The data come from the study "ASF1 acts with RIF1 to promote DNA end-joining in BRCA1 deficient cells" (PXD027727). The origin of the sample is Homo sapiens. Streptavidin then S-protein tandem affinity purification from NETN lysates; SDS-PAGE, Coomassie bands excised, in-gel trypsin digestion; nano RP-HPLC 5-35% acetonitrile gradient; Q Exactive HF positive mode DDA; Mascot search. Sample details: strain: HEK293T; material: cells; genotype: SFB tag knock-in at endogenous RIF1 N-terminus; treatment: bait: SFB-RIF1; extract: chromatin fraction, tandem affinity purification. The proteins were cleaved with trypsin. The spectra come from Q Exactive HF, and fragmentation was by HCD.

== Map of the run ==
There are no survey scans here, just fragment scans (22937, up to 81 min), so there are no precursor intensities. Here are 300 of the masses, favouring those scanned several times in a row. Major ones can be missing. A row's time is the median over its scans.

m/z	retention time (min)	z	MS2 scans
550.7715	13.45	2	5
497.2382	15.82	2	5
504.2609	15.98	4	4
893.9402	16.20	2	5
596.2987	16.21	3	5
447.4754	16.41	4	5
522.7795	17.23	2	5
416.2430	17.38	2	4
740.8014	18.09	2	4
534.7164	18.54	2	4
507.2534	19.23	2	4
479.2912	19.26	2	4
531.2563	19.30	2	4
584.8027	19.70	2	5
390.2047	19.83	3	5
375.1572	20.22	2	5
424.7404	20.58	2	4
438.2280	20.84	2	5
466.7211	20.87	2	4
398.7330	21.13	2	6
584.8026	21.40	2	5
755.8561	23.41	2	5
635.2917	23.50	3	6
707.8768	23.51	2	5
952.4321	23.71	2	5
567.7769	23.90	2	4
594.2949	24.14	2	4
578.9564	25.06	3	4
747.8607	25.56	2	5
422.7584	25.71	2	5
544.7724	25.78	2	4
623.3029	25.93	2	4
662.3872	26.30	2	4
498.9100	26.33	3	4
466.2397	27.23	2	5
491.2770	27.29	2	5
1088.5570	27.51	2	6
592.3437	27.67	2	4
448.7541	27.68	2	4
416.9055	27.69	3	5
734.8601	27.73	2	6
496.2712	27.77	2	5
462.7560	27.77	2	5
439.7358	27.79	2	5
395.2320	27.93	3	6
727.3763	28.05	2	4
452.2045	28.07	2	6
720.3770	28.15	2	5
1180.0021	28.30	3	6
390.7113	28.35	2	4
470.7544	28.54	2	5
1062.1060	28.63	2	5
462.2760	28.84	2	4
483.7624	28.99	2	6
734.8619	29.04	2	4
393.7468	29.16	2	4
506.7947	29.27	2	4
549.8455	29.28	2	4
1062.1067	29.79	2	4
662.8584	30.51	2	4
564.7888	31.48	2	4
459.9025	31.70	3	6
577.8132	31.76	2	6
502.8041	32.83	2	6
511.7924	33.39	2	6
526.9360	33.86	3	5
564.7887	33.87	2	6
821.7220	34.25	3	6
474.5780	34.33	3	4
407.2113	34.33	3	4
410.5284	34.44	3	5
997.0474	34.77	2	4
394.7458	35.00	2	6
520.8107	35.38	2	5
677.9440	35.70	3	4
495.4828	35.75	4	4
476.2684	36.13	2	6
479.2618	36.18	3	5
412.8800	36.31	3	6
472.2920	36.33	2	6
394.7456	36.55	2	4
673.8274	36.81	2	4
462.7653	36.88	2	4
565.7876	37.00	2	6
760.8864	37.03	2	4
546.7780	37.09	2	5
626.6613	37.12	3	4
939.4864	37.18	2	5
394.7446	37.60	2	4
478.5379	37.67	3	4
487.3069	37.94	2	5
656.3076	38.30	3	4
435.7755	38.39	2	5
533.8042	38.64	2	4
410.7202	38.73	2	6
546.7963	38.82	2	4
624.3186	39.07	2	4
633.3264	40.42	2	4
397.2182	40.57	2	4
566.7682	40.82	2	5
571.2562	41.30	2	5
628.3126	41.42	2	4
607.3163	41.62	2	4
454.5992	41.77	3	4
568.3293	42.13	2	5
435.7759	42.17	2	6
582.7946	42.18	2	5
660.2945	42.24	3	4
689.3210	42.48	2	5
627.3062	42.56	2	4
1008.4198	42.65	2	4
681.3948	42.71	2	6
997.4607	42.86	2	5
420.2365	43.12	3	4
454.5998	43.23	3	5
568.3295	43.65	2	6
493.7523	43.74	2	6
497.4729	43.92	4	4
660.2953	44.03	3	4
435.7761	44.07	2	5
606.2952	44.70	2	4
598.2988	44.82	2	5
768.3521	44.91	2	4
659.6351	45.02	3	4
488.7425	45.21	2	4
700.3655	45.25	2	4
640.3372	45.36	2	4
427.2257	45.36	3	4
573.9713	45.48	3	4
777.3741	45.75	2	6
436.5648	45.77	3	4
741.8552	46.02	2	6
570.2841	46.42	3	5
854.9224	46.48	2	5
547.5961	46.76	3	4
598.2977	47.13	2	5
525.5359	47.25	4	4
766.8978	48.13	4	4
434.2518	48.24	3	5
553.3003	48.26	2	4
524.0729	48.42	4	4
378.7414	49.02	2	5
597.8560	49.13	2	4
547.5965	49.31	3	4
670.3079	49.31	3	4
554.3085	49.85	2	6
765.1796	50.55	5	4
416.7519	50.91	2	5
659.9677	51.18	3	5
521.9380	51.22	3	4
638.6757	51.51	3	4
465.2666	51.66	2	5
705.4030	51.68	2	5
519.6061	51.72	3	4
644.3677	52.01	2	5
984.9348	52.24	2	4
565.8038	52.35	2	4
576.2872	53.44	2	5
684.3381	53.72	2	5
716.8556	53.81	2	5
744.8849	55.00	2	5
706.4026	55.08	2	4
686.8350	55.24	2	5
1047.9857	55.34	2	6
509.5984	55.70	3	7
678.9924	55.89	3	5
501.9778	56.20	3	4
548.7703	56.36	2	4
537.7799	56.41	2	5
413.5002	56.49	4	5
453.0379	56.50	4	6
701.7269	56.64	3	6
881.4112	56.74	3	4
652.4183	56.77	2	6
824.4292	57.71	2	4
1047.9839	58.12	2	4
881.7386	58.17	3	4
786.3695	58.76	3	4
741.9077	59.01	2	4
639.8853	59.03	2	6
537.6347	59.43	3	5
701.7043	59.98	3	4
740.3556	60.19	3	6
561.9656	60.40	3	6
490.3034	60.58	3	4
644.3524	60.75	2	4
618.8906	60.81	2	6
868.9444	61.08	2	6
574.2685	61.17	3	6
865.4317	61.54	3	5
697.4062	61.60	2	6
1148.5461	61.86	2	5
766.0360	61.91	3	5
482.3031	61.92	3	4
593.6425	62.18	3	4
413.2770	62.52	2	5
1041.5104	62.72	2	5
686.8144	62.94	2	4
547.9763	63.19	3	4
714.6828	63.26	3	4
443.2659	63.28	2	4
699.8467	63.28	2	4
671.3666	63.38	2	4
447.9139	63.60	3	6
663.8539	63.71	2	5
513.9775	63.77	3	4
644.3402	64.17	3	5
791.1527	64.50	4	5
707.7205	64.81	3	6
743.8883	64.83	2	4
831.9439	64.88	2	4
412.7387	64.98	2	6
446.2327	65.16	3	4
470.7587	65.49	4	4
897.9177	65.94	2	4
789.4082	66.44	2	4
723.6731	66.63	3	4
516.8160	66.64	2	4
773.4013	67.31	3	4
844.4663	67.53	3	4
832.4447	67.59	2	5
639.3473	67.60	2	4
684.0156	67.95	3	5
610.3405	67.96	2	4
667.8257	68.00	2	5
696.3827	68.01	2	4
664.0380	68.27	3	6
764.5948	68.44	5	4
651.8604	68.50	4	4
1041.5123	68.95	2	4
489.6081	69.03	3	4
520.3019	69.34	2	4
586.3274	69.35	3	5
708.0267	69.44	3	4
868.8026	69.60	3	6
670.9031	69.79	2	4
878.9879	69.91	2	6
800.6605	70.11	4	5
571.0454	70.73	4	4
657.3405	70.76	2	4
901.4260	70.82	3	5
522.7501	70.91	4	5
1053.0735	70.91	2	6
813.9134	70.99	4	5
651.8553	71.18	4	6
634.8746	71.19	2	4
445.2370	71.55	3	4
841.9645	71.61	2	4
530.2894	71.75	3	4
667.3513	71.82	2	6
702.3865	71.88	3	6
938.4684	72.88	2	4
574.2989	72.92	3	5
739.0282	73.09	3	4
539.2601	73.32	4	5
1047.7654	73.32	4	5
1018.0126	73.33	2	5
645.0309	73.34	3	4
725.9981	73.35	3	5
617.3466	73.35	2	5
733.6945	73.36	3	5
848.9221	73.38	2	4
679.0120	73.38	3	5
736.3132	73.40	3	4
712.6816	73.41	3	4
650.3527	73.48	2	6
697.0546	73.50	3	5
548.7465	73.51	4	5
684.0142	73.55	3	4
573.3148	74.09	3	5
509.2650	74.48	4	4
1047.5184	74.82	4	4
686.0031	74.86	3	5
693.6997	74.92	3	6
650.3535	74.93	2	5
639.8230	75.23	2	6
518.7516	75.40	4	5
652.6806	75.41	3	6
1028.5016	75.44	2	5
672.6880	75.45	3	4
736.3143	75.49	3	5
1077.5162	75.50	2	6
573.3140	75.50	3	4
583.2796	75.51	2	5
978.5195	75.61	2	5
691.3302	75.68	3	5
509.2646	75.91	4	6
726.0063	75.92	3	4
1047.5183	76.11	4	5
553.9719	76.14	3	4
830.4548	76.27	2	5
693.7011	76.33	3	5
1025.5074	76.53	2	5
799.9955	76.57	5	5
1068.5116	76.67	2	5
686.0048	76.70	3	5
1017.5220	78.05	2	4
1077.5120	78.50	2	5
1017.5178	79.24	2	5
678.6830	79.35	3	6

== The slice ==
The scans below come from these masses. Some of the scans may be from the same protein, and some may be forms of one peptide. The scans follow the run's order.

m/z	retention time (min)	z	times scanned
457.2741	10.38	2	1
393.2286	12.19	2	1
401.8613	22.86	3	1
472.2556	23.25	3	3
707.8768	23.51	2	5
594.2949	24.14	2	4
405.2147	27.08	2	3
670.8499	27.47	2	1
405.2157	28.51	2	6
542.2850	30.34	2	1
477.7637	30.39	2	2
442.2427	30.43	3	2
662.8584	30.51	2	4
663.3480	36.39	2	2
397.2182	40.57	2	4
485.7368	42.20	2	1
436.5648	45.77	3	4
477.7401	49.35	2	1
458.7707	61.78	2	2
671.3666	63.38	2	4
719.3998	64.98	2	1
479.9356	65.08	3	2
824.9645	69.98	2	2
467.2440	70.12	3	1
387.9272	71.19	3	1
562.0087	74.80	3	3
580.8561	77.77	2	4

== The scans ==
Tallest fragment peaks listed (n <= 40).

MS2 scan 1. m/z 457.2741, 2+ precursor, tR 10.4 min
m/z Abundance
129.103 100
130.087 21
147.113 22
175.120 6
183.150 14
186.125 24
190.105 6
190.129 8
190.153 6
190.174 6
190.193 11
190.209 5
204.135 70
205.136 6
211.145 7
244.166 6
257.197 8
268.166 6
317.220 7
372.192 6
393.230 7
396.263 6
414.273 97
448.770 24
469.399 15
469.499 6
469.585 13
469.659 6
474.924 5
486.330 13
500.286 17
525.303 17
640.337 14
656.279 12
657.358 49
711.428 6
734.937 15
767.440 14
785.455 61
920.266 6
Proposed sequence: KKNEPLGK, probability 90%
Source protein: Telomere-associated protein RIF1 (RIF1, Q5UIP0)
Fragment matches: {"y1": 147.113, "y2": 204.135, "y3": 317.220, "y4": 414.273, "y6": 657.358, "y7": 785.455, "y7++": 393.230, "b2": 257.197, "b4": 500.286, "b7": 767.440, "y1-H2O": 129.103, "y1-NH3": 130.087, "y2-H2O": 186.125, "y4-H2O": 396.263, "y5-H2O": 525.303, "y6-NH3": 640.337, "parent-NH3++": 448.770, "PL-CO internal": 183.150, "PL internal": 211.145, "PLG internal": 268.166, "KNE internal": 372.192, "y2 M+1": 205.136}

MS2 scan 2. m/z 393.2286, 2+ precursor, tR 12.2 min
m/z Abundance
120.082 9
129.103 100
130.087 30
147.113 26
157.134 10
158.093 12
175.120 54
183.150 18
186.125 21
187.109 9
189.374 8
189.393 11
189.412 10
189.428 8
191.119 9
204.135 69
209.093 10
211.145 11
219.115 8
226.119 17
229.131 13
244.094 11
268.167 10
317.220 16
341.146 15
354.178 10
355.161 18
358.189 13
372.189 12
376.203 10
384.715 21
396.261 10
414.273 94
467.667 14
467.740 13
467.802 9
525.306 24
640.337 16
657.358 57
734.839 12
Compared with scan 1, the neutral mass is about 128.09 Da lighter. The peaks in common include that scan's y1, y2, y3, y4 and y6. Shifted by that mass: that scan's b4 to 372.189 (b3 here).
Proposed sequence: KNEPLGK, probability 99%
Source protein: Telomere-associated protein RIF1 (RIF1, Q5UIP0)
Fragment matches: {"y1": 147.113, "y2": 204.135, "y3": 317.220, "y4": 414.273, "y6": 657.358, "b3": 372.189, "y1-H2O": 129.103, "y1-NH3": 130.087, "y2-H2O": 186.125, "y2-NH3": 187.109, "y4-H2O": 396.261, "y5-H2O": 525.306, "y6-NH3": 640.337, "b2-NH3": 226.119, "b3-H2O": 354.178, "b3-NH3": 355.161, "parent-NH3++": 384.715, "PL-CO internal": 183.150, "PL internal": 211.145, "NE internal": 244.094, "PLG internal": 268.167, "NEP internal": 341.146}

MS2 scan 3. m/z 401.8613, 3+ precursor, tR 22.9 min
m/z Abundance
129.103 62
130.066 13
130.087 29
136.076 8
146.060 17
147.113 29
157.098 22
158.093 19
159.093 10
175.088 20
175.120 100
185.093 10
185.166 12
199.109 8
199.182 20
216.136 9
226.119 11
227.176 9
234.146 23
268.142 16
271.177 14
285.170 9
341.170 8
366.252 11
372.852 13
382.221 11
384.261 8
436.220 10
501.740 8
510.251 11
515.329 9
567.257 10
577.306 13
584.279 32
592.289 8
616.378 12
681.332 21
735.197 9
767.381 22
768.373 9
Proposed sequence: SPQRPSDW(+15.99)SK, probability 40%
Source protein: Telomere-associated protein RIF1 (RIF1, Q5UIP0), if the peptide is right
Fragment matches: {"y1": 147.113, "y2": 234.146, "y3": 436.220, "y8++": 510.251, "y9+++": 372.852, "b2": 185.093, "b7": 768.373, "y1-H2O": 129.103, "y1-NH3": 130.087, "y2-H2O": 216.136, "y8-NH3++": 501.740, "a2": 157.098, "PQR internal": 382.221, "PQRPSD internal": 681.332, "imm(W)": 159.093}

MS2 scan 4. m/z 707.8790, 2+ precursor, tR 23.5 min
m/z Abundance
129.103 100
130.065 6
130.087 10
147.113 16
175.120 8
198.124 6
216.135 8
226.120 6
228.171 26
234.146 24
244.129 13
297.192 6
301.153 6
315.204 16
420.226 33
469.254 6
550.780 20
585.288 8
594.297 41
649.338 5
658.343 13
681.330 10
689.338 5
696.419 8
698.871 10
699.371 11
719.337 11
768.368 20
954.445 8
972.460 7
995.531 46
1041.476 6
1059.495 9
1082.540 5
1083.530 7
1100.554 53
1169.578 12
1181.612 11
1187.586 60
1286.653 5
Proposed sequence: VKSPQRPSDWSK, probability 99%
Source protein: Telomere-associated protein RIF1 (RIF1, Q5UIP0)
Fragment matches: {"y1": 147.113, "y2": 234.146, "y3": 420.226, "y6": 719.337, "y9": 1100.554, "y9++": 550.780, "y10": 1187.586, "y10++": 594.297, "y11++": 658.343, "b2": 228.171, "b3": 315.204, "b6": 696.419, "b9": 995.531, "b10": 1181.612, "y1-H2O": 129.103, "y1-NH3": 130.087, "y2-H2O": 216.135, "y9-H2O": 1082.540, "y9-NH3": 1083.530, "y10-H2O": 1169.578, "y10-H2O++": 585.288, "y11-H2O++": 649.338, "b3-H2O": 297.192, "parent-H2O++": 698.871, "parent-NH3++": 699.371, "PQ-CO internal": 198.124, "PQ internal": 226.120, "SPQR internal": 469.254, "PQRPSD internal": 681.330}

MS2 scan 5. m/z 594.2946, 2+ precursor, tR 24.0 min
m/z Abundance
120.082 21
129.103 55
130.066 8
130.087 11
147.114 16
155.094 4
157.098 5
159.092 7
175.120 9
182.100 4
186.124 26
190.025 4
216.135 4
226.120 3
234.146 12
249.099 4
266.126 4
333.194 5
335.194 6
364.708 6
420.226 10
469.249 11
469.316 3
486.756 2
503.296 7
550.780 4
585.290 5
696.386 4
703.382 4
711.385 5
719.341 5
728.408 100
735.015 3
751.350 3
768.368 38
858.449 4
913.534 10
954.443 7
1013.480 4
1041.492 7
Against scan 4, the neutral mass is about 227.17 Da lighter. The peaks in common include scan 4's y1, y2, y3, y6 and y9++. Moved by the same mass: scan 4's b9 to 768.368 (b7 here), b10 to 954.443 (b8 here).
Proposed sequence: SPQRPSDWSK, probability 99%
Source protein: Telomere-associated protein RIF1 (RIF1, Q5UIP0)
Fragment matches: {"y1": 147.114, "y2": 234.146, "y3": 420.226, "y6": 719.341, "y9++": 550.780, "b7": 768.368, "b8": 954.443, "y1-H2O": 129.103, "y1-NH3": 130.087, "y2-H2O": 216.135, "a2": 157.098, "parent-H2O++": 585.290, "imm(W)": 159.092}

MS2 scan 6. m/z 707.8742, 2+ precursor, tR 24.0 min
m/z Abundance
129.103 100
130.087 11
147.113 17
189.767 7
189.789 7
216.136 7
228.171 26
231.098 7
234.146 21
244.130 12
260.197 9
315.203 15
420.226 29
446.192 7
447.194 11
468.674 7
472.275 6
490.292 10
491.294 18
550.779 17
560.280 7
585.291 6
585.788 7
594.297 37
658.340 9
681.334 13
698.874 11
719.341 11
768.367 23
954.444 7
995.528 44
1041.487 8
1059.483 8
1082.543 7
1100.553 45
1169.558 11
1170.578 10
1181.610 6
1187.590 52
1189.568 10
The same precursor as scan 4. Recurring here: that scan's y2, y3, y6, y9, y9++, y10, y10++ and y11++.
Proposed sequence: VKSPQRPSDWSK, probability 99%
Source protein: Telomere-associated protein RIF1 (RIF1, Q5UIP0)
Fragment matches: {"y1": 147.113, "y2": 234.146, "y3": 420.226, "y6": 719.341, "y9": 1100.553, "y9++": 550.779, "y10": 1187.590, "y10++": 594.297, "y11++": 658.340, "b2": 228.171, "b3": 315.203, "b9": 995.528, "b10": 1181.610, "y1-H2O": 129.103, "y1-NH3": 130.087, "y2-H2O": 216.136, "y9-H2O": 1082.543, "y10-H2O++": 585.291, "y10-NH3++": 585.788, "parent-H2O++": 698.874, "PQRPSD internal": 681.334}

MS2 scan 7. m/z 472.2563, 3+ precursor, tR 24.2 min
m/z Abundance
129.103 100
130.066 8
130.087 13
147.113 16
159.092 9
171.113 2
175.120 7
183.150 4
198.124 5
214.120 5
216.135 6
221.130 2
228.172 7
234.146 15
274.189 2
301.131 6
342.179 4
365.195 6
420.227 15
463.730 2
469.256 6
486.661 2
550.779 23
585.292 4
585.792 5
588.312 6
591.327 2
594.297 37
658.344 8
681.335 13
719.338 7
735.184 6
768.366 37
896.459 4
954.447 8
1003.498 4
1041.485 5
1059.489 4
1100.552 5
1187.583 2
Same neutral mass as scan 4, at another charge. Recurring here: scan 4's y2, y3, y6, y9, y9++, y10, y10++ and y11++.
Proposed sequence: VKSPQRPSDWSK, probability 99%
Source protein: Telomere-associated protein RIF1 (RIF1, Q5UIP0)
Fragment matches: {"y1": 147.113, "y2": 234.146, "y3": 420.227, "y6": 719.338, "y8": 1003.498, "y9": 1100.552, "y9++": 550.779, "y10": 1187.583, "y10++": 594.297, "y11++": 658.344, "b2": 228.172, "y1-H2O": 129.103, "y1-NH3": 130.087, "y2-H2O": 216.135, "y10-H2O++": 585.292, "SPQR internal": 469.256, "PQRPSD internal": 681.335, "imm(W)": 159.092, "y10-H2O++ M+1": 585.792}

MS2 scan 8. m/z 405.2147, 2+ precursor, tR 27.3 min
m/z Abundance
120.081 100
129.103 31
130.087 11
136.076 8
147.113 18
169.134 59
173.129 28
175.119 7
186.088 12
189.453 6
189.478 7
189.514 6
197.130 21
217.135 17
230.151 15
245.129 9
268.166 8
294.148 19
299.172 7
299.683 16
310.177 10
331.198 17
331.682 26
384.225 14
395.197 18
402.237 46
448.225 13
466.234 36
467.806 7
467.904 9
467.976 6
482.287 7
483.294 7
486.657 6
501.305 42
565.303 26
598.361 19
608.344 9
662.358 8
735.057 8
Proposed sequence: FPVATM(+15.99)K, probability 99%
Source protein: Telomere-associated protein RIF1 (RIF1, Q5UIP0)
Fragment matches: {"y1": 147.113, "y2": 294.148, "y3": 395.197, "y4": 466.234, "y5": 565.303, "y6": 662.358, "y6++": 331.682, "b2": 245.129, "y1-H2O": 129.103, "y1-NH3": 130.087, "y2-CH4SO": 230.151, "y3-CH4SO": 331.198, "y4-CH4SO": 402.237, "y4-H2O": 448.225, "y5-CH4SO": 501.305, "y6-CH4SO": 598.361, "y6-CH4SO++": 299.683, "a2": 217.135, "PV-CO internal": 169.134, "PV internal": 197.130, "PVA internal": 268.166, "imm(F)": 120.081}

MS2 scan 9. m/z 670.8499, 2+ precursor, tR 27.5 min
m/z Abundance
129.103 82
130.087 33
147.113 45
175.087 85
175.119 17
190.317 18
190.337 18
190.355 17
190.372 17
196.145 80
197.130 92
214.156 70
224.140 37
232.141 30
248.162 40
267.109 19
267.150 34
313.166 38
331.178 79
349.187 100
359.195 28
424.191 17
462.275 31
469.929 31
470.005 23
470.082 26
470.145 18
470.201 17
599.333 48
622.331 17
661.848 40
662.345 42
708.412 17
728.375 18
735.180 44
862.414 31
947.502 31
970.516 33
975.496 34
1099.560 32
Proposed sequence: QLENKEHLW(+15.99)K, probability 75%
Source protein: Telomere-associated protein RIF1 (RIF1, Q5UIP0), if the peptide is right
Fragment matches: {"y1": 147.113, "y2": 349.187, "y3": 462.275, "y4": 599.333, "y5": 728.375, "y7": 970.516, "y8": 1099.560, "y1-H2O": 129.103, "y1-NH3": 130.087, "y2-H2O": 331.178, "b2-H2O": 224.140, "b7-NH3": 862.414, "b8-NH3": 975.496, "a2": 214.156, "parent-H2O++": 661.848, "parent-NH3++": 662.345}

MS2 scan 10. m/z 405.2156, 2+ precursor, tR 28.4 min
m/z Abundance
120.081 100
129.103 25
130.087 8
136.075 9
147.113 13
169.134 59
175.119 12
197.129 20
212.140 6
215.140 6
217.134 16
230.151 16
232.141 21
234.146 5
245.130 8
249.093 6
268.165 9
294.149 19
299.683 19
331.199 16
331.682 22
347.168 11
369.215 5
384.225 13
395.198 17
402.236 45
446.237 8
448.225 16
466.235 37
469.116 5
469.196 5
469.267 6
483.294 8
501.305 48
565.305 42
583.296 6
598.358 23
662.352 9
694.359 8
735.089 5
Same precursor as scan 8. The peaks in common include scan 8's b2, y1, y2, y3, y4, y5, y6 and y6++.
Proposed sequence: FPVATM(+15.99)K, probability 99%
Source protein: Telomere-associated protein RIF1 (RIF1, Q5UIP0)
Fragment matches: {"y1": 147.113, "y2": 294.149, "y3": 395.198, "y4": 466.235, "y5": 565.305, "y6": 662.352, "y6++": 331.682, "b2": 245.130, "y1-H2O": 129.103, "y1-NH3": 130.087, "y2-CH4SO": 230.151, "y3-CH4SO": 331.199, "y4-CH4SO": 402.236, "y4-H2O": 448.225, "y5-CH4SO": 501.305, "y6-CH4SO": 598.358, "y6-CH4SO++": 299.683, "a2": 217.134, "PV-CO internal": 169.134, "PV internal": 197.129, "TM(+15.99) internal": 249.093, "PVA internal": 268.165, "PVAT internal": 369.215, "imm(F)": 120.081}

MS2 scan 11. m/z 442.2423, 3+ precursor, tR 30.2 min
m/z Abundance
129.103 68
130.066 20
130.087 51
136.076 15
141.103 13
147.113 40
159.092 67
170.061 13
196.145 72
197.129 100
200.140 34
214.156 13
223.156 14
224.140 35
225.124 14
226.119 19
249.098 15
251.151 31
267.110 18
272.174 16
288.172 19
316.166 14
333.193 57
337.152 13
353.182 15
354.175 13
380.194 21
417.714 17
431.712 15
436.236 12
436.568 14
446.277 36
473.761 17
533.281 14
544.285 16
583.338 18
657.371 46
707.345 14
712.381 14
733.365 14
Proposed sequence: QLENKEHLWK, probability 99%
Source protein: Telomere-associated protein RIF1 (RIF1, Q5UIP0)
Fragment matches: {"y1": 147.113, "y2": 333.193, "y3": 446.277, "y4": 583.338, "y5": 712.381, "y1-H2O": 129.103, "y1-NH3": 130.087, "y2-NH3": 316.166, "y8-H2O++": 533.281, "b2-H2O": 224.140, "b2-NH3": 225.124, "b3-H2O": 353.182, "b7-NH3++": 431.712, "a2": 214.156, "parent-H2O+++": 436.236, "parent-NH3+++": 436.568, "HL-CO internal": 223.156, "EH-H2O internal": 249.098, "HL internal": 251.151, "EH internal": 267.110, "EHL internal": 380.194, "imm(W)": 159.092}

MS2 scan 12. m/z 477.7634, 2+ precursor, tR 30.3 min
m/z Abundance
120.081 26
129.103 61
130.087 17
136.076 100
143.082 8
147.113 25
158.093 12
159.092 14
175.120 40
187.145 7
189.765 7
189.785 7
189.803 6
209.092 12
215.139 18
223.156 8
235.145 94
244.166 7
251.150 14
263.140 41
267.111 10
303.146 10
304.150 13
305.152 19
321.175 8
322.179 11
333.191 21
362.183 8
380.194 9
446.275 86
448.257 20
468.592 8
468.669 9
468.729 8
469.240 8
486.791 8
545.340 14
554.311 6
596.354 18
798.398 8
Compared with scan 11, the neutral mass is about 370.19 Da lighter. The peaks in common include that scan's y1, y2 and y3.
Proposed sequence: NKEHLWK, probability 85%
Source protein: Telomere-associated protein RIF1 (RIF1, Q5UIP0)
Fragment matches: {"y1": 147.113, "y2": 333.191, "y3": 446.275, "y1-H2O": 129.103, "y1-NH3": 130.087, "parent-NH3++": 469.240, "EHL-H2O internal": 362.183, "EHL internal": 380.194, "imm(W)": 159.092}

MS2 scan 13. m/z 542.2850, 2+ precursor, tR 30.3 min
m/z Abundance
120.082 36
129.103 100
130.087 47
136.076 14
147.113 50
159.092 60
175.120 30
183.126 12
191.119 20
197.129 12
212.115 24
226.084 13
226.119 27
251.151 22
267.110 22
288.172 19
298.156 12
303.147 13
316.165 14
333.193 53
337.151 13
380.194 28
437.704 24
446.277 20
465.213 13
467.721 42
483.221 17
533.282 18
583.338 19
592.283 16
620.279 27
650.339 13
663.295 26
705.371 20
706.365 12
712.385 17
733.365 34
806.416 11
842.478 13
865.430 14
Against scan 12, the neutral mass is about 129.04 Da heavier. Shared peaks include scan 12's y1, y2 and y3.
Proposed sequence: ENKEHLWK, probability 99%
Source protein: Telomere-associated protein RIF1 (RIF1, Q5UIP0)
Fragment matches: {"y1": 147.113, "y2": 333.193, "y3": 446.277, "y4": 583.338, "y5": 712.385, "y1-H2O": 129.103, "y1-NH3": 130.087, "y2-NH3": 316.165, "b2-H2O": 226.084, "b4-H2O": 483.221, "b5-H2O": 620.279, "b6-H2O": 733.365, "parent-H2O++": 533.282, "EHL internal": 380.194, "imm(W)": 159.092}

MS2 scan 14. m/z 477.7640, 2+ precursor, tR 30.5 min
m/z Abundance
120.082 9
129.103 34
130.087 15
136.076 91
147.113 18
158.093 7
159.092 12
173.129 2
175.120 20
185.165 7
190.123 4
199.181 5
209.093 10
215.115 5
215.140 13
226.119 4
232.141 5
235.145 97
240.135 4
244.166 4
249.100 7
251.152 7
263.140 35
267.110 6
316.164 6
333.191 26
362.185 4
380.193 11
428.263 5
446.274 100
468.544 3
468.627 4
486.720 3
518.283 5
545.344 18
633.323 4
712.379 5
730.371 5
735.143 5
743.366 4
Same precursor as scan 12 and at about the same time. Recurring here: scan 12's y1, y2 and y3.
Proposed sequence: NKEHLWK, probability 95%
Source protein: Telomere-associated protein RIF1 (RIF1, Q5UIP0)
Fragment matches: {"y1": 147.113, "y2": 333.191, "y3": 446.274, "y5": 712.379, "y1-H2O": 129.103, "y1-NH3": 130.087, "y2-NH3": 316.164, "y3-H2O": 428.263, "b2-NH3": 226.119, "EHL-H2O internal": 362.185, "EHL internal": 380.193, "imm(W)": 159.092}

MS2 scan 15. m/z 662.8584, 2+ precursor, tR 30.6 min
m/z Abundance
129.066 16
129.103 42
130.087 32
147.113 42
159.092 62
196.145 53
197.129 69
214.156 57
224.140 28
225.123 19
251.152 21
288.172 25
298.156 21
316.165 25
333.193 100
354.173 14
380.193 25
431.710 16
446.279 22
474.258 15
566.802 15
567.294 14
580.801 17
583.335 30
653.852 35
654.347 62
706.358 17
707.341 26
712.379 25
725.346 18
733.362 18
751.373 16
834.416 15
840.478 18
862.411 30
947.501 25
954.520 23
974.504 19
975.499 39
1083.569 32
Same neutral mass as scan 11, in a different charge state and at about the same time. Recurring here: scan 11's y1, y2, y3, y4 and y5.
Proposed sequence: QLENKEHLWK, probability 99%
Source protein: Telomere-associated protein RIF1 (RIF1, Q5UIP0)
Fragment matches: {"y1": 147.113, "y2": 333.193, "y3": 446.279, "y4": 583.335, "y5": 712.379, "y6": 840.478, "y7": 954.520, "y8": 1083.569, "y1-H2O": 129.103, "y1-NH3": 130.087, "y2-NH3": 316.165, "b2-H2O": 224.140, "b2-NH3": 225.123, "b6-NH3": 725.346, "b7-NH3": 862.411, "b7-NH3++": 431.710, "b8-H2O": 974.504, "b8-NH3": 975.499, "b9-H2O++": 580.801, "a2": 214.156, "parent-H2O++": 653.852, "parent-NH3++": 654.347, "HL internal": 251.152, "EHL internal": 380.193, "imm(W)": 159.092}

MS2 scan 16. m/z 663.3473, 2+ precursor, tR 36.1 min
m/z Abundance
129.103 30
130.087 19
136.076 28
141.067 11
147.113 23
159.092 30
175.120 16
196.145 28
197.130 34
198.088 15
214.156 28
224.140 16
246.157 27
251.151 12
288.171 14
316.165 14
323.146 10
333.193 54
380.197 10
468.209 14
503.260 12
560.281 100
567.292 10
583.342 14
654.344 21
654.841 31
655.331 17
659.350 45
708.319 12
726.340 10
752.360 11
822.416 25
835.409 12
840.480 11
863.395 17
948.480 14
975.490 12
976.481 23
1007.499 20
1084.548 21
Compared with scan 11, this peptide measures about 0.97 Da heavier. The peaks in common include scan 11's y1, y2 and y4.
Proposed sequence: QLEN(+0.98)KEHLWK, probability 98%
Source protein: Telomere-associated protein RIF1 (RIF1, Q5UIP0)
Fragment matches: {"y1": 147.113, "y2": 333.193, "y4": 583.342, "y6": 840.480, "y8": 1084.548, "y1-H2O": 129.103, "y1-NH3": 130.087, "y2-NH3": 316.165, "b2-H2O": 224.140, "b4-H2O": 468.209, "b6-NH3": 726.340, "b7-NH3": 863.395, "b8-H2O": 975.490, "b8-NH3": 976.481, "a2": 214.156, "parent-H2O++": 654.344, "parent-NH3++": 654.841, "HL internal": 251.151, "EHL internal": 380.197, "imm(W)": 159.092}

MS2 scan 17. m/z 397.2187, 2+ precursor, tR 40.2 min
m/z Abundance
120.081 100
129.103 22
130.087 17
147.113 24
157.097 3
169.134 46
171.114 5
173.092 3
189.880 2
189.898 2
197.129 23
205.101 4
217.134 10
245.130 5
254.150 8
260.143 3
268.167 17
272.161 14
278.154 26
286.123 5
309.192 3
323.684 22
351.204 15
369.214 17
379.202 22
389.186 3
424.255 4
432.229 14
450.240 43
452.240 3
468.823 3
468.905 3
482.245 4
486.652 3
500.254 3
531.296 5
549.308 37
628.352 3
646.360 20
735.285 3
Relative to scan 8, the neutral mass is about 15.99 Da lighter. The peaks in common include scan 8's b2 and y1. Shifted by that mass: scan 8's y2 to 278.154, y3 to 379.202, y4 to 450.240, y5 to 549.308, y6 to 646.360.
Proposed sequence: FPVATMK, probability 99%
Source protein: Telomere-associated protein RIF1 (RIF1, Q5UIP0)
Fragment matches: {"y1": 147.113, "y2": 278.154, "y3": 379.202, "y4": 450.240, "y5": 549.308, "y6": 646.360, "y6++": 323.684, "b2": 245.130, "y1-H2O": 129.103, "y1-NH3": 130.087, "y2-H2O": 260.143, "y4-H2O": 432.229, "y5-H2O": 531.296, "y6-H2O": 628.352, "a2": 217.134, "PV-CO internal": 169.134, "VA internal": 171.114, "AT internal": 173.092, "PV internal": 197.129, "VAT-H2O internal": 254.150, "PVA internal": 268.167, "VAT internal": 272.161, "PVAT internal": 369.214, "PVATM internal": 500.254, "imm(F)": 120.081}

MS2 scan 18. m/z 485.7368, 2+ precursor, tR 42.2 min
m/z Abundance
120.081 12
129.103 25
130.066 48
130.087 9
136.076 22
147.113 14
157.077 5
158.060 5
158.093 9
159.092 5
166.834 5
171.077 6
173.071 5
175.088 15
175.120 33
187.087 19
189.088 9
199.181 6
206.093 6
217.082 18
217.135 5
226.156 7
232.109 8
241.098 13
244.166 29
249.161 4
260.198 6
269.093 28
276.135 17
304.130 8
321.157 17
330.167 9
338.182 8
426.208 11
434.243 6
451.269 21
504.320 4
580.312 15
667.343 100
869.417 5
Proposed sequence: TW(+15.99)SELYR, probability 90%
Source protein: Telomere-associated protein RIF1 (RIF1, Q5UIP0)
Fragment matches: {"y1": 175.120, "y2": 338.182, "y3": 451.269, "y4": 580.312, "y5": 667.343, "y6": 869.417, "b2": 304.130, "y1-NH3": 158.093, "y2-NH3": 321.157, "y3-NH3": 434.243, "y6-H2O++": 426.208, "a2": 276.135, "SE-CO internal": 189.088, "SE internal": 217.082, "SEL internal": 330.167, "imm(Y)": 136.076, "imm(W)": 159.092}

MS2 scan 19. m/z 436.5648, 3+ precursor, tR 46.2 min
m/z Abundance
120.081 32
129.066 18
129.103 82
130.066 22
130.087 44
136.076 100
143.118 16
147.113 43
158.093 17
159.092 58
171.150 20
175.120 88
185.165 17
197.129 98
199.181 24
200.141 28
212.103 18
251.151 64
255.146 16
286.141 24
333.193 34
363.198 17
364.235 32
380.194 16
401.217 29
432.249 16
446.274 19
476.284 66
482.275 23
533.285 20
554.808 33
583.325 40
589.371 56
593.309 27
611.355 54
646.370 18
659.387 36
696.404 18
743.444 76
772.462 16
Relative to scan 15, the neutral mass is about 17.03 Da lighter. The peaks in common include scan 15's y1, y2, y3 and y4.
Proposed sequence: (-17.03)-QLENKEHLWK, probability 90%
Source protein: Telomere-associated protein RIF1 (RIF1, Q5UIP0)
Fragment matches: {"y1": 147.113, "y2": 333.193, "y3": 446.274, "y4": 583.325, "y1-H2O": 129.103, "y1-NH3": 130.087, "y8-H2O++": 533.285, "a2": 197.129, "EHL internal": 380.194, "imm(W)": 159.092}

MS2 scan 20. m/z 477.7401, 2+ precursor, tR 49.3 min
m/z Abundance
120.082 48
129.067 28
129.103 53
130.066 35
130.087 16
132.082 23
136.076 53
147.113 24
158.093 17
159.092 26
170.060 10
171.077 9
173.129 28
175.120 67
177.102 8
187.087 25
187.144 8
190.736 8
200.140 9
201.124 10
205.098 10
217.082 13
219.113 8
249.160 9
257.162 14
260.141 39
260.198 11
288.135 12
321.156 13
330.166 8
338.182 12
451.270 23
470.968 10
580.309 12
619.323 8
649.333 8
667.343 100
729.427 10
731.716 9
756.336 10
Compared with scan 18, this peptide measures about 15.99 Da lighter. Shared peaks include that scan's y1, y2, y3, y4 and y5. Moved by the same mass: that scan's b2 to 288.135.
Proposed sequence: TWSELYR, probability 99%
Source protein: Telomere-associated protein RIF1 (RIF1, Q5UIP0)
Fragment matches: {"y1": 175.120, "y2": 338.182, "y3": 451.270, "y4": 580.309, "y5": 667.343, "b2": 288.135, "y1-NH3": 158.093, "y2-NH3": 321.156, "y5-H2O": 649.333, "a2": 260.141, "SE internal": 217.082, "SEL internal": 330.166, "imm(Y)": 136.076, "imm(W)": 159.092}

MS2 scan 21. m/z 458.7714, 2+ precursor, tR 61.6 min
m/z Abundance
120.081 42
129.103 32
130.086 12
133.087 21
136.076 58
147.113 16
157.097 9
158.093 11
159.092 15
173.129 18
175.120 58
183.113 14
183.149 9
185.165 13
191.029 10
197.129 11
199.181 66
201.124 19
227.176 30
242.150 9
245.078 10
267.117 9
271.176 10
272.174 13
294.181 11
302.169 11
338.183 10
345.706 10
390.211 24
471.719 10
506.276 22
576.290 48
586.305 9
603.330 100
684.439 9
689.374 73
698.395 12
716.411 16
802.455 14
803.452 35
Proposed sequence: ISLPSMIR, probability 99%
Source protein: Telomere-associated protein RIF1 (RIF1, Q5UIP0) (or a close relative)
Fragment matches: {"y1": 175.120, "y4": 506.276, "y5": 603.330, "y5++": 302.169, "y6": 716.411, "y7": 803.452, "b2": 201.124, "y1-NH3": 158.093, "y2-NH3": 271.176, "y5-NH3": 586.305, "b2-H2O": 183.113, "a2": 173.129}

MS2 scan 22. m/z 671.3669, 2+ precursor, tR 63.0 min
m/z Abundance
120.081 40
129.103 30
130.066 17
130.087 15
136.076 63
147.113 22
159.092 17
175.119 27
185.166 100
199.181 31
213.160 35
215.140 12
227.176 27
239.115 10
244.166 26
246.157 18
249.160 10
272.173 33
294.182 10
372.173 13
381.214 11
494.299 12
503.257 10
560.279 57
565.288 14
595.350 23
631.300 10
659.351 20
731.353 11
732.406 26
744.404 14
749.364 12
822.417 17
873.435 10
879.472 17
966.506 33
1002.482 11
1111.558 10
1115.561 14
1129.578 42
Proposed sequence: VIYSFHTLSFK, probability 99%
Source protein: Telomere-associated protein RIF1 (RIF1, Q5UIP0)
Fragment matches: {"y1": 147.113, "y2": 294.182, "y3": 381.214, "y4": 494.299, "y5": 595.350, "y6": 732.406, "y7": 879.472, "y8": 966.506, "y9": 1129.578, "y9++": 565.288, "b2": 213.160, "y1-H2O": 129.103, "y1-NH3": 130.087, "y9-H2O": 1111.558, "a2": 185.166, "TL internal": 215.140, "HT internal": 239.115, "imm(F)": 120.081, "imm(Y)": 136.076}

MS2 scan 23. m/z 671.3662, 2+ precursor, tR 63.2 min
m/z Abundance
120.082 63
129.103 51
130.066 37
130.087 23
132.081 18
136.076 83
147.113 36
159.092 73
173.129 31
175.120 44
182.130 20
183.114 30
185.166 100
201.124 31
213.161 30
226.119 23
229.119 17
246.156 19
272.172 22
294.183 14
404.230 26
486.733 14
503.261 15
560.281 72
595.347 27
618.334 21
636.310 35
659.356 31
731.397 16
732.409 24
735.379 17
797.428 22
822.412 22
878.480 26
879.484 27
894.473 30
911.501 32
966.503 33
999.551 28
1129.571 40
Same precursor as scan 22 and at about the same time. Shared peaks include scan 22's b2, y1, y2, y5, y6, y7, y8 and y9.
Proposed sequence: VIYSFHTLSFK, probability 99%
Source protein: Telomere-associated protein RIF1 (RIF1, Q5UIP0)
Fragment matches: {"y1": 147.113, "y2": 294.183, "y5": 595.347, "y6": 732.409, "y7": 879.484, "y8": 966.503, "y9": 1129.571, "b2": 213.161, "y1-H2O": 129.103, "y1-NH3": 130.087, "a2": 185.166, "imm(F)": 120.082, "imm(Y)": 136.076}

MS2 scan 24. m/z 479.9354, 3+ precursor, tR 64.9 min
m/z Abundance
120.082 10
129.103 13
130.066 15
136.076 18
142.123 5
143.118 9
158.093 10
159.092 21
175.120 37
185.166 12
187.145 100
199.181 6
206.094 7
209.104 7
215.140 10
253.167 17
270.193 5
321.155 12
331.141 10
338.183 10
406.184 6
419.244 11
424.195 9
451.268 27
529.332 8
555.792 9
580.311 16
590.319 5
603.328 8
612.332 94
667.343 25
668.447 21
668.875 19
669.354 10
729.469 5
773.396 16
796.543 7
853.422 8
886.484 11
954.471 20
Against scan 20, this peptide measures about 483.32 Da heavier. Recurring here: that scan's y1, y2, y3, y4 and y5.
Proposed sequence: TLLRTWSELYR, probability 99%
Source protein: Telomere-associated protein RIF1 (RIF1, Q5UIP0)
Fragment matches: {"y1": 175.120, "y2": 338.183, "y3": 451.268, "y4": 580.311, "y5": 667.343, "y6": 853.422, "y7": 954.471, "y8++": 555.792, "y9++": 612.332, "y10++": 668.875, "b2": 215.140, "y1-NH3": 158.093, "y2-NH3": 321.155, "y9-H2O++": 603.328, "a2": 187.145, "LR internal": 270.193, "imm(Y)": 136.076, "imm(W)": 159.092}

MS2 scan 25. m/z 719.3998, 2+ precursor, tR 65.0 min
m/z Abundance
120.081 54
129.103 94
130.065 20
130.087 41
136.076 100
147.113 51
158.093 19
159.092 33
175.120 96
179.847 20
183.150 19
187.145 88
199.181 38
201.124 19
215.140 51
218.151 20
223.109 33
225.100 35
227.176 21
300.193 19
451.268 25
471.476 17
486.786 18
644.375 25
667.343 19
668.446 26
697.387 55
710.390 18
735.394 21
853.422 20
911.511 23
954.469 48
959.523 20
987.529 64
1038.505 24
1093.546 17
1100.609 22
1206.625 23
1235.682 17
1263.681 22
Same neutral mass as scan 24, at another charge and at about the same time. Recurring here: that scan's b2, y1, y3, y5, y6 and y7.
Proposed sequence: TLLRTWSELYR, probability 99%
Source protein: Telomere-associated protein RIF1 (RIF1, Q5UIP0)
Fragment matches: {"y1": 175.120, "y3": 451.268, "y5": 667.343, "y6": 853.422, "y7": 954.469, "b2": 215.140, "b8": 987.529, "b9": 1100.609, "b10": 1263.681, "y1-NH3": 158.093, "y8-NH3": 1093.546, "y9-NH3": 1206.625, "a2": 187.145, "a10": 1235.682, "parent-H2O++": 710.390, "LL-CO internal": 199.181, "LL internal": 227.176, "imm(Y)": 136.076, "imm(W)": 159.092}

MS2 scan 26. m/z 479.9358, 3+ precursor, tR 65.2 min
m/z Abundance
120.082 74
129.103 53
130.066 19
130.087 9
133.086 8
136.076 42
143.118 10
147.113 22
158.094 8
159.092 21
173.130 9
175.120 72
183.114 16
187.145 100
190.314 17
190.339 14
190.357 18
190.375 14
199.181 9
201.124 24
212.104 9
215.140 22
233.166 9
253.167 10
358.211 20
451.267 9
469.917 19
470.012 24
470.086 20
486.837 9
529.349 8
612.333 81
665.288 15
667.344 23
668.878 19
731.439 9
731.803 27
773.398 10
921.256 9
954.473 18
Same neutral mass as scan 25, in a different charge state and at about the same time. Recurring here: scan 25's b2, y1, y3, y5 and y7.
Proposed sequence: TLLRTWSELYR, probability 99%
Source protein: Telomere-associated protein RIF1 (RIF1, Q5UIP0)
Fragment matches: {"y1": 175.120, "y3": 451.267, "y5": 667.344, "y7": 954.473, "y9++": 612.333, "y10++": 668.878, "b2": 215.140, "y1-NH3": 158.094, "a2": 187.145, "imm(Y)": 136.076, "imm(W)": 159.092}

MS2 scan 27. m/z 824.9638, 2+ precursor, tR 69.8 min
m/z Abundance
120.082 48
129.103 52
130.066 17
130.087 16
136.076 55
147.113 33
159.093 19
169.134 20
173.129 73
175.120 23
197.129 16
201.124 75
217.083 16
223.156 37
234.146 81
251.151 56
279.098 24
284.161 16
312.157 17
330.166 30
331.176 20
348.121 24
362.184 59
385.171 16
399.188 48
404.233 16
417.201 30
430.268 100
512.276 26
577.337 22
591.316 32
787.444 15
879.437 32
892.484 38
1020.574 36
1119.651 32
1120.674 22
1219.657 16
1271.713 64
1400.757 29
Proposed sequence: SLESIVKSEVFPVSK, probability 99%
Source protein: Telomere-associated protein RIF1 (RIF1, Q5UIP0)
Fragment matches: {"y1": 147.113, "y2": 234.146, "y4": 430.268, "y5": 577.337, "y8": 892.484, "y9": 1020.574, "y10": 1119.651, "b2": 201.124, "b3": 330.166, "b4": 417.201, "b11": 1219.657, "y1-H2O": 129.103, "y1-NH3": 130.087, "y7-H2O": 787.444, "b3-H2O": 312.157, "b4-H2O": 399.188, "b5-H2O": 512.276, "a2": 173.129, "PV-CO internal": 169.134, "PV internal": 197.129, "ES internal": 217.083, "PVS internal": 284.161, "imm(F)": 120.082}

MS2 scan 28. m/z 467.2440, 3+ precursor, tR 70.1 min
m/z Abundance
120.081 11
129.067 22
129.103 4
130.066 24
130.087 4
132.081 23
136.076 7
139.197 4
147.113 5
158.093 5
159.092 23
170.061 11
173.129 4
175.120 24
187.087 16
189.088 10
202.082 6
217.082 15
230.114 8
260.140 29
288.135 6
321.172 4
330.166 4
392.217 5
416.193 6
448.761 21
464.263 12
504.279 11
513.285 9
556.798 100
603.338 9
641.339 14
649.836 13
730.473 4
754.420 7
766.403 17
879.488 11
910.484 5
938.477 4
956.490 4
Proposed sequence: TWSELYRAFAR, probability 99%
Source protein: Telomere-associated protein RIF1 (RIF1, Q5UIP0)
Fragment matches: {"y1": 175.120, "y4": 464.263, "y6++": 392.217, "y7++": 448.761, "y8++": 513.285, "y9++": 556.798, "y10++": 649.836, "b2": 288.135, "y1-NH3": 158.093, "y5-NH3": 603.338, "y6-NH3": 766.403, "y7-NH3": 879.488, "y8-H2O++": 504.279, "a2": 260.140, "SE-CO internal": 189.088, "SE internal": 217.082, "SEL internal": 330.166, "imm(F)": 120.081, "imm(Y)": 136.076, "imm(W)": 159.092}

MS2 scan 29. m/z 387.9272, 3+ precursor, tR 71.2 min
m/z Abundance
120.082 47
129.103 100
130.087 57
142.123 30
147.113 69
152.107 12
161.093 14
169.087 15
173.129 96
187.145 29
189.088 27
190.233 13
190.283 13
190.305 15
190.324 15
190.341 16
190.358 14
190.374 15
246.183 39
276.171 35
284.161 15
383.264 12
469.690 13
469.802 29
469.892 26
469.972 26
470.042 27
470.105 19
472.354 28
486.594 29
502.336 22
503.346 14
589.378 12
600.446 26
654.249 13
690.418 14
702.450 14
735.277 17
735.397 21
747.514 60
Proposed sequence: LTSLFKLIVK, probability 99%
Source protein: Telomere-associated protein RIF1 (RIF1, Q5UIP0)
Fragment matches: {"y1": 147.113, "y2": 246.183, "y4": 472.354, "y5": 600.446, "y6": 747.514, "b6": 690.418, "y1-H2O": 129.103, "y1-NH3": 130.087, "b3-H2O": 284.161, "a2": 187.145, "imm(F)": 120.082}

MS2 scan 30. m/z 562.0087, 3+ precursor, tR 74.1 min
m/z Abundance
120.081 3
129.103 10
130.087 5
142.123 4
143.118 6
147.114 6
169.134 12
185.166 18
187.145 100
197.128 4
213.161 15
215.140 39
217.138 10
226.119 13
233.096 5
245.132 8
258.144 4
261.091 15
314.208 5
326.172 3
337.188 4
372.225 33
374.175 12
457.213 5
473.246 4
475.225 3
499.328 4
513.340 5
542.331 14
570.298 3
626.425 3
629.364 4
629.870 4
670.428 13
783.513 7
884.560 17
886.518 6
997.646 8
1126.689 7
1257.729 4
Proposed sequence: TLVLMEITIKGLPQK, probability 99%
Source protein: Telomere-associated protein RIF1 (RIF1, Q5UIP0)
Fragment matches: {"y1": 147.114, "y3": 372.225, "y5": 542.331, "y6": 670.428, "y7": 783.513, "y8": 884.560, "y9": 997.646, "y9++": 499.328, "y10": 1126.689, "y11": 1257.729, "y11++": 629.364, "b2": 215.140, "b3": 314.208, "y1-H2O": 129.103, "y1-NH3": 130.087, "y2-NH3": 258.144, "b2-H2O": 197.128, "a2": 187.145, "LV-CO internal": 185.166, "LV internal": 213.161, "LM-CO internal": 217.138, "PQ internal": 226.119, "ME-CO internal": 233.096, "LM internal": 245.132, "ME internal": 261.091, "LME internal": 374.175, "VLME internal": 473.246, "MEIT internal": 475.225, "y11++ M+1": 629.870}

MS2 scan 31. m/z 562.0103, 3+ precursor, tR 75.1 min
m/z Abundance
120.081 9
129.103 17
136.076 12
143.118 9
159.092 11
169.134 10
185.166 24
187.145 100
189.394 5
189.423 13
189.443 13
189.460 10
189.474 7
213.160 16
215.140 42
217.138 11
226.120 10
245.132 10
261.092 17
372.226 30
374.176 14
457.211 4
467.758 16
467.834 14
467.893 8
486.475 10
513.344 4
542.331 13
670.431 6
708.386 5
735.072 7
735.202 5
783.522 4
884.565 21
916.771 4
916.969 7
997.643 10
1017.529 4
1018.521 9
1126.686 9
The same precursor as scan 30. Recurring here: that scan's b2, y3, y5, y6, y7, y8, y9 and y10.
Proposed sequence: TLVLMEITIKGLPQK, probability 99%
Source protein: Telomere-associated protein RIF1 (RIF1, Q5UIP0)
Fragment matches: {"y3": 372.226, "y5": 542.331, "y6": 670.431, "y7": 783.522, "y8": 884.565, "y9": 997.643, "y10": 1126.686, "b2": 215.140, "y1-H2O": 129.103, "a2": 187.145, "LV-CO internal": 185.166, "LV internal": 213.160, "LM-CO internal": 217.138, "PQ internal": 226.120, "LM internal": 245.132, "ME internal": 261.092, "LME internal": 374.176}

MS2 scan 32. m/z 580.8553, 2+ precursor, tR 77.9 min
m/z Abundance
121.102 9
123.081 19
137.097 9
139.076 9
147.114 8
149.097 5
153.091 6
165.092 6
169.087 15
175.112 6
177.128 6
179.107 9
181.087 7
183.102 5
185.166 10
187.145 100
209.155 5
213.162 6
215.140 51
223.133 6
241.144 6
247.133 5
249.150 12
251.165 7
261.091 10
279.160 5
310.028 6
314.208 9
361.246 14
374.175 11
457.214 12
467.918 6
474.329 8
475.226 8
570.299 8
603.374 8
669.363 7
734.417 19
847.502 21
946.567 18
Relative to scan 30, this peptide measures about 523.31 Da lighter. The peaks in common include scan 30's b2, b3 and y1. Moved by the same mass: that scan's y8 to 361.246 (y3 here), y9 to 474.329 (y4 here), y10 to 603.374 (y5 here), y11 to 734.417 (y6 here).
Proposed sequence: TLVLMEITIK, probability 99%
Source protein: Telomere-associated protein RIF1 (RIF1, Q5UIP0)
Fragment matches: {"y1": 147.114, "y3": 361.246, "y4": 474.329, "y5": 603.374, "y6": 734.417, "y7": 847.502, "y8": 946.567, "b2": 215.140, "b3": 314.208, "b6-H2O": 669.363, "a2": 187.145, "LV-CO internal": 185.166, "LV internal": 213.162, "ME internal": 261.091, "LME internal": 374.175, "MEIT internal": 475.226}

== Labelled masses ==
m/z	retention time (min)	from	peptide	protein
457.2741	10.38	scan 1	KKNEPLGK	RIF1
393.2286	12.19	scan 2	KNEPLGK	RIF1
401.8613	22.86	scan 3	SPQRPSDW(+15.99)SK (only a guess)	RIF1, if the peptide is right
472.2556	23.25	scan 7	VKSPQRPSDWSK	RIF1
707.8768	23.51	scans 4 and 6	VKSPQRPSDWSK	RIF1
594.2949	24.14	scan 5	SPQRPSDWSK	RIF1
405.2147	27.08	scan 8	FPVATM(+15.99)K	RIF1
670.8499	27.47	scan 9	QLENKEHLW(+15.99)K (uncertain)	RIF1, if the peptide is right
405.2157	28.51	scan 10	FPVATM(+15.99)K	RIF1
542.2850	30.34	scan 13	ENKEHLWK	RIF1
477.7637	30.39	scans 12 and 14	NKEHLWK	RIF1
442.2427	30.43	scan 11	QLENKEHLWK	RIF1
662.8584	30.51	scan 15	QLENKEHLWK	RIF1
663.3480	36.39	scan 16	QLEN(+0.98)KEHLWK	RIF1
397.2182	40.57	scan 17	FPVATMK	RIF1
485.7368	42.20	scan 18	TW(+15.99)SELYR	RIF1
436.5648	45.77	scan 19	(-17.03)-QLENKEHLWK	RIF1
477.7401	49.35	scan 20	TWSELYR	RIF1
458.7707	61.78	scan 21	ISLPSMIR	RIF1 (or a close relative)
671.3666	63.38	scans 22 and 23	VIYSFHTLSFK	RIF1
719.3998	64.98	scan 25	TLLRTWSELYR	RIF1
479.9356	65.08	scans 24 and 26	TLLRTWSELYR	RIF1
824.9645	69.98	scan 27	SLESIVKSEVFPVSK	RIF1
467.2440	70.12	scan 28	TWSELYRAFAR	RIF1
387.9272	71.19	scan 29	LTSLFKLIVK	RIF1
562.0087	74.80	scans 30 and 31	TLVLMEITIKGLPQK	RIF1
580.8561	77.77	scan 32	TLVLMEITIK	RIF1

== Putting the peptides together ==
- Scans 1, 2, 4, 5, 6, 7, 8, 10, 11, 12, 13, 14, 15, 16, 17, 18, 19, 20, 21, 22, 23, 24, 25, 26, 27, 28, 29, 30, 31 and 32: 17 peptides of Telomere-associated protein RIF1 (RIF1, Q5UIP0). These scans cover residues 533-562, 638-647, 696-717, 780-820 and 845-852 of its 2472 residues. 1 of the peptides could also come from a close relative. Scans 3 and 9 may belong here too.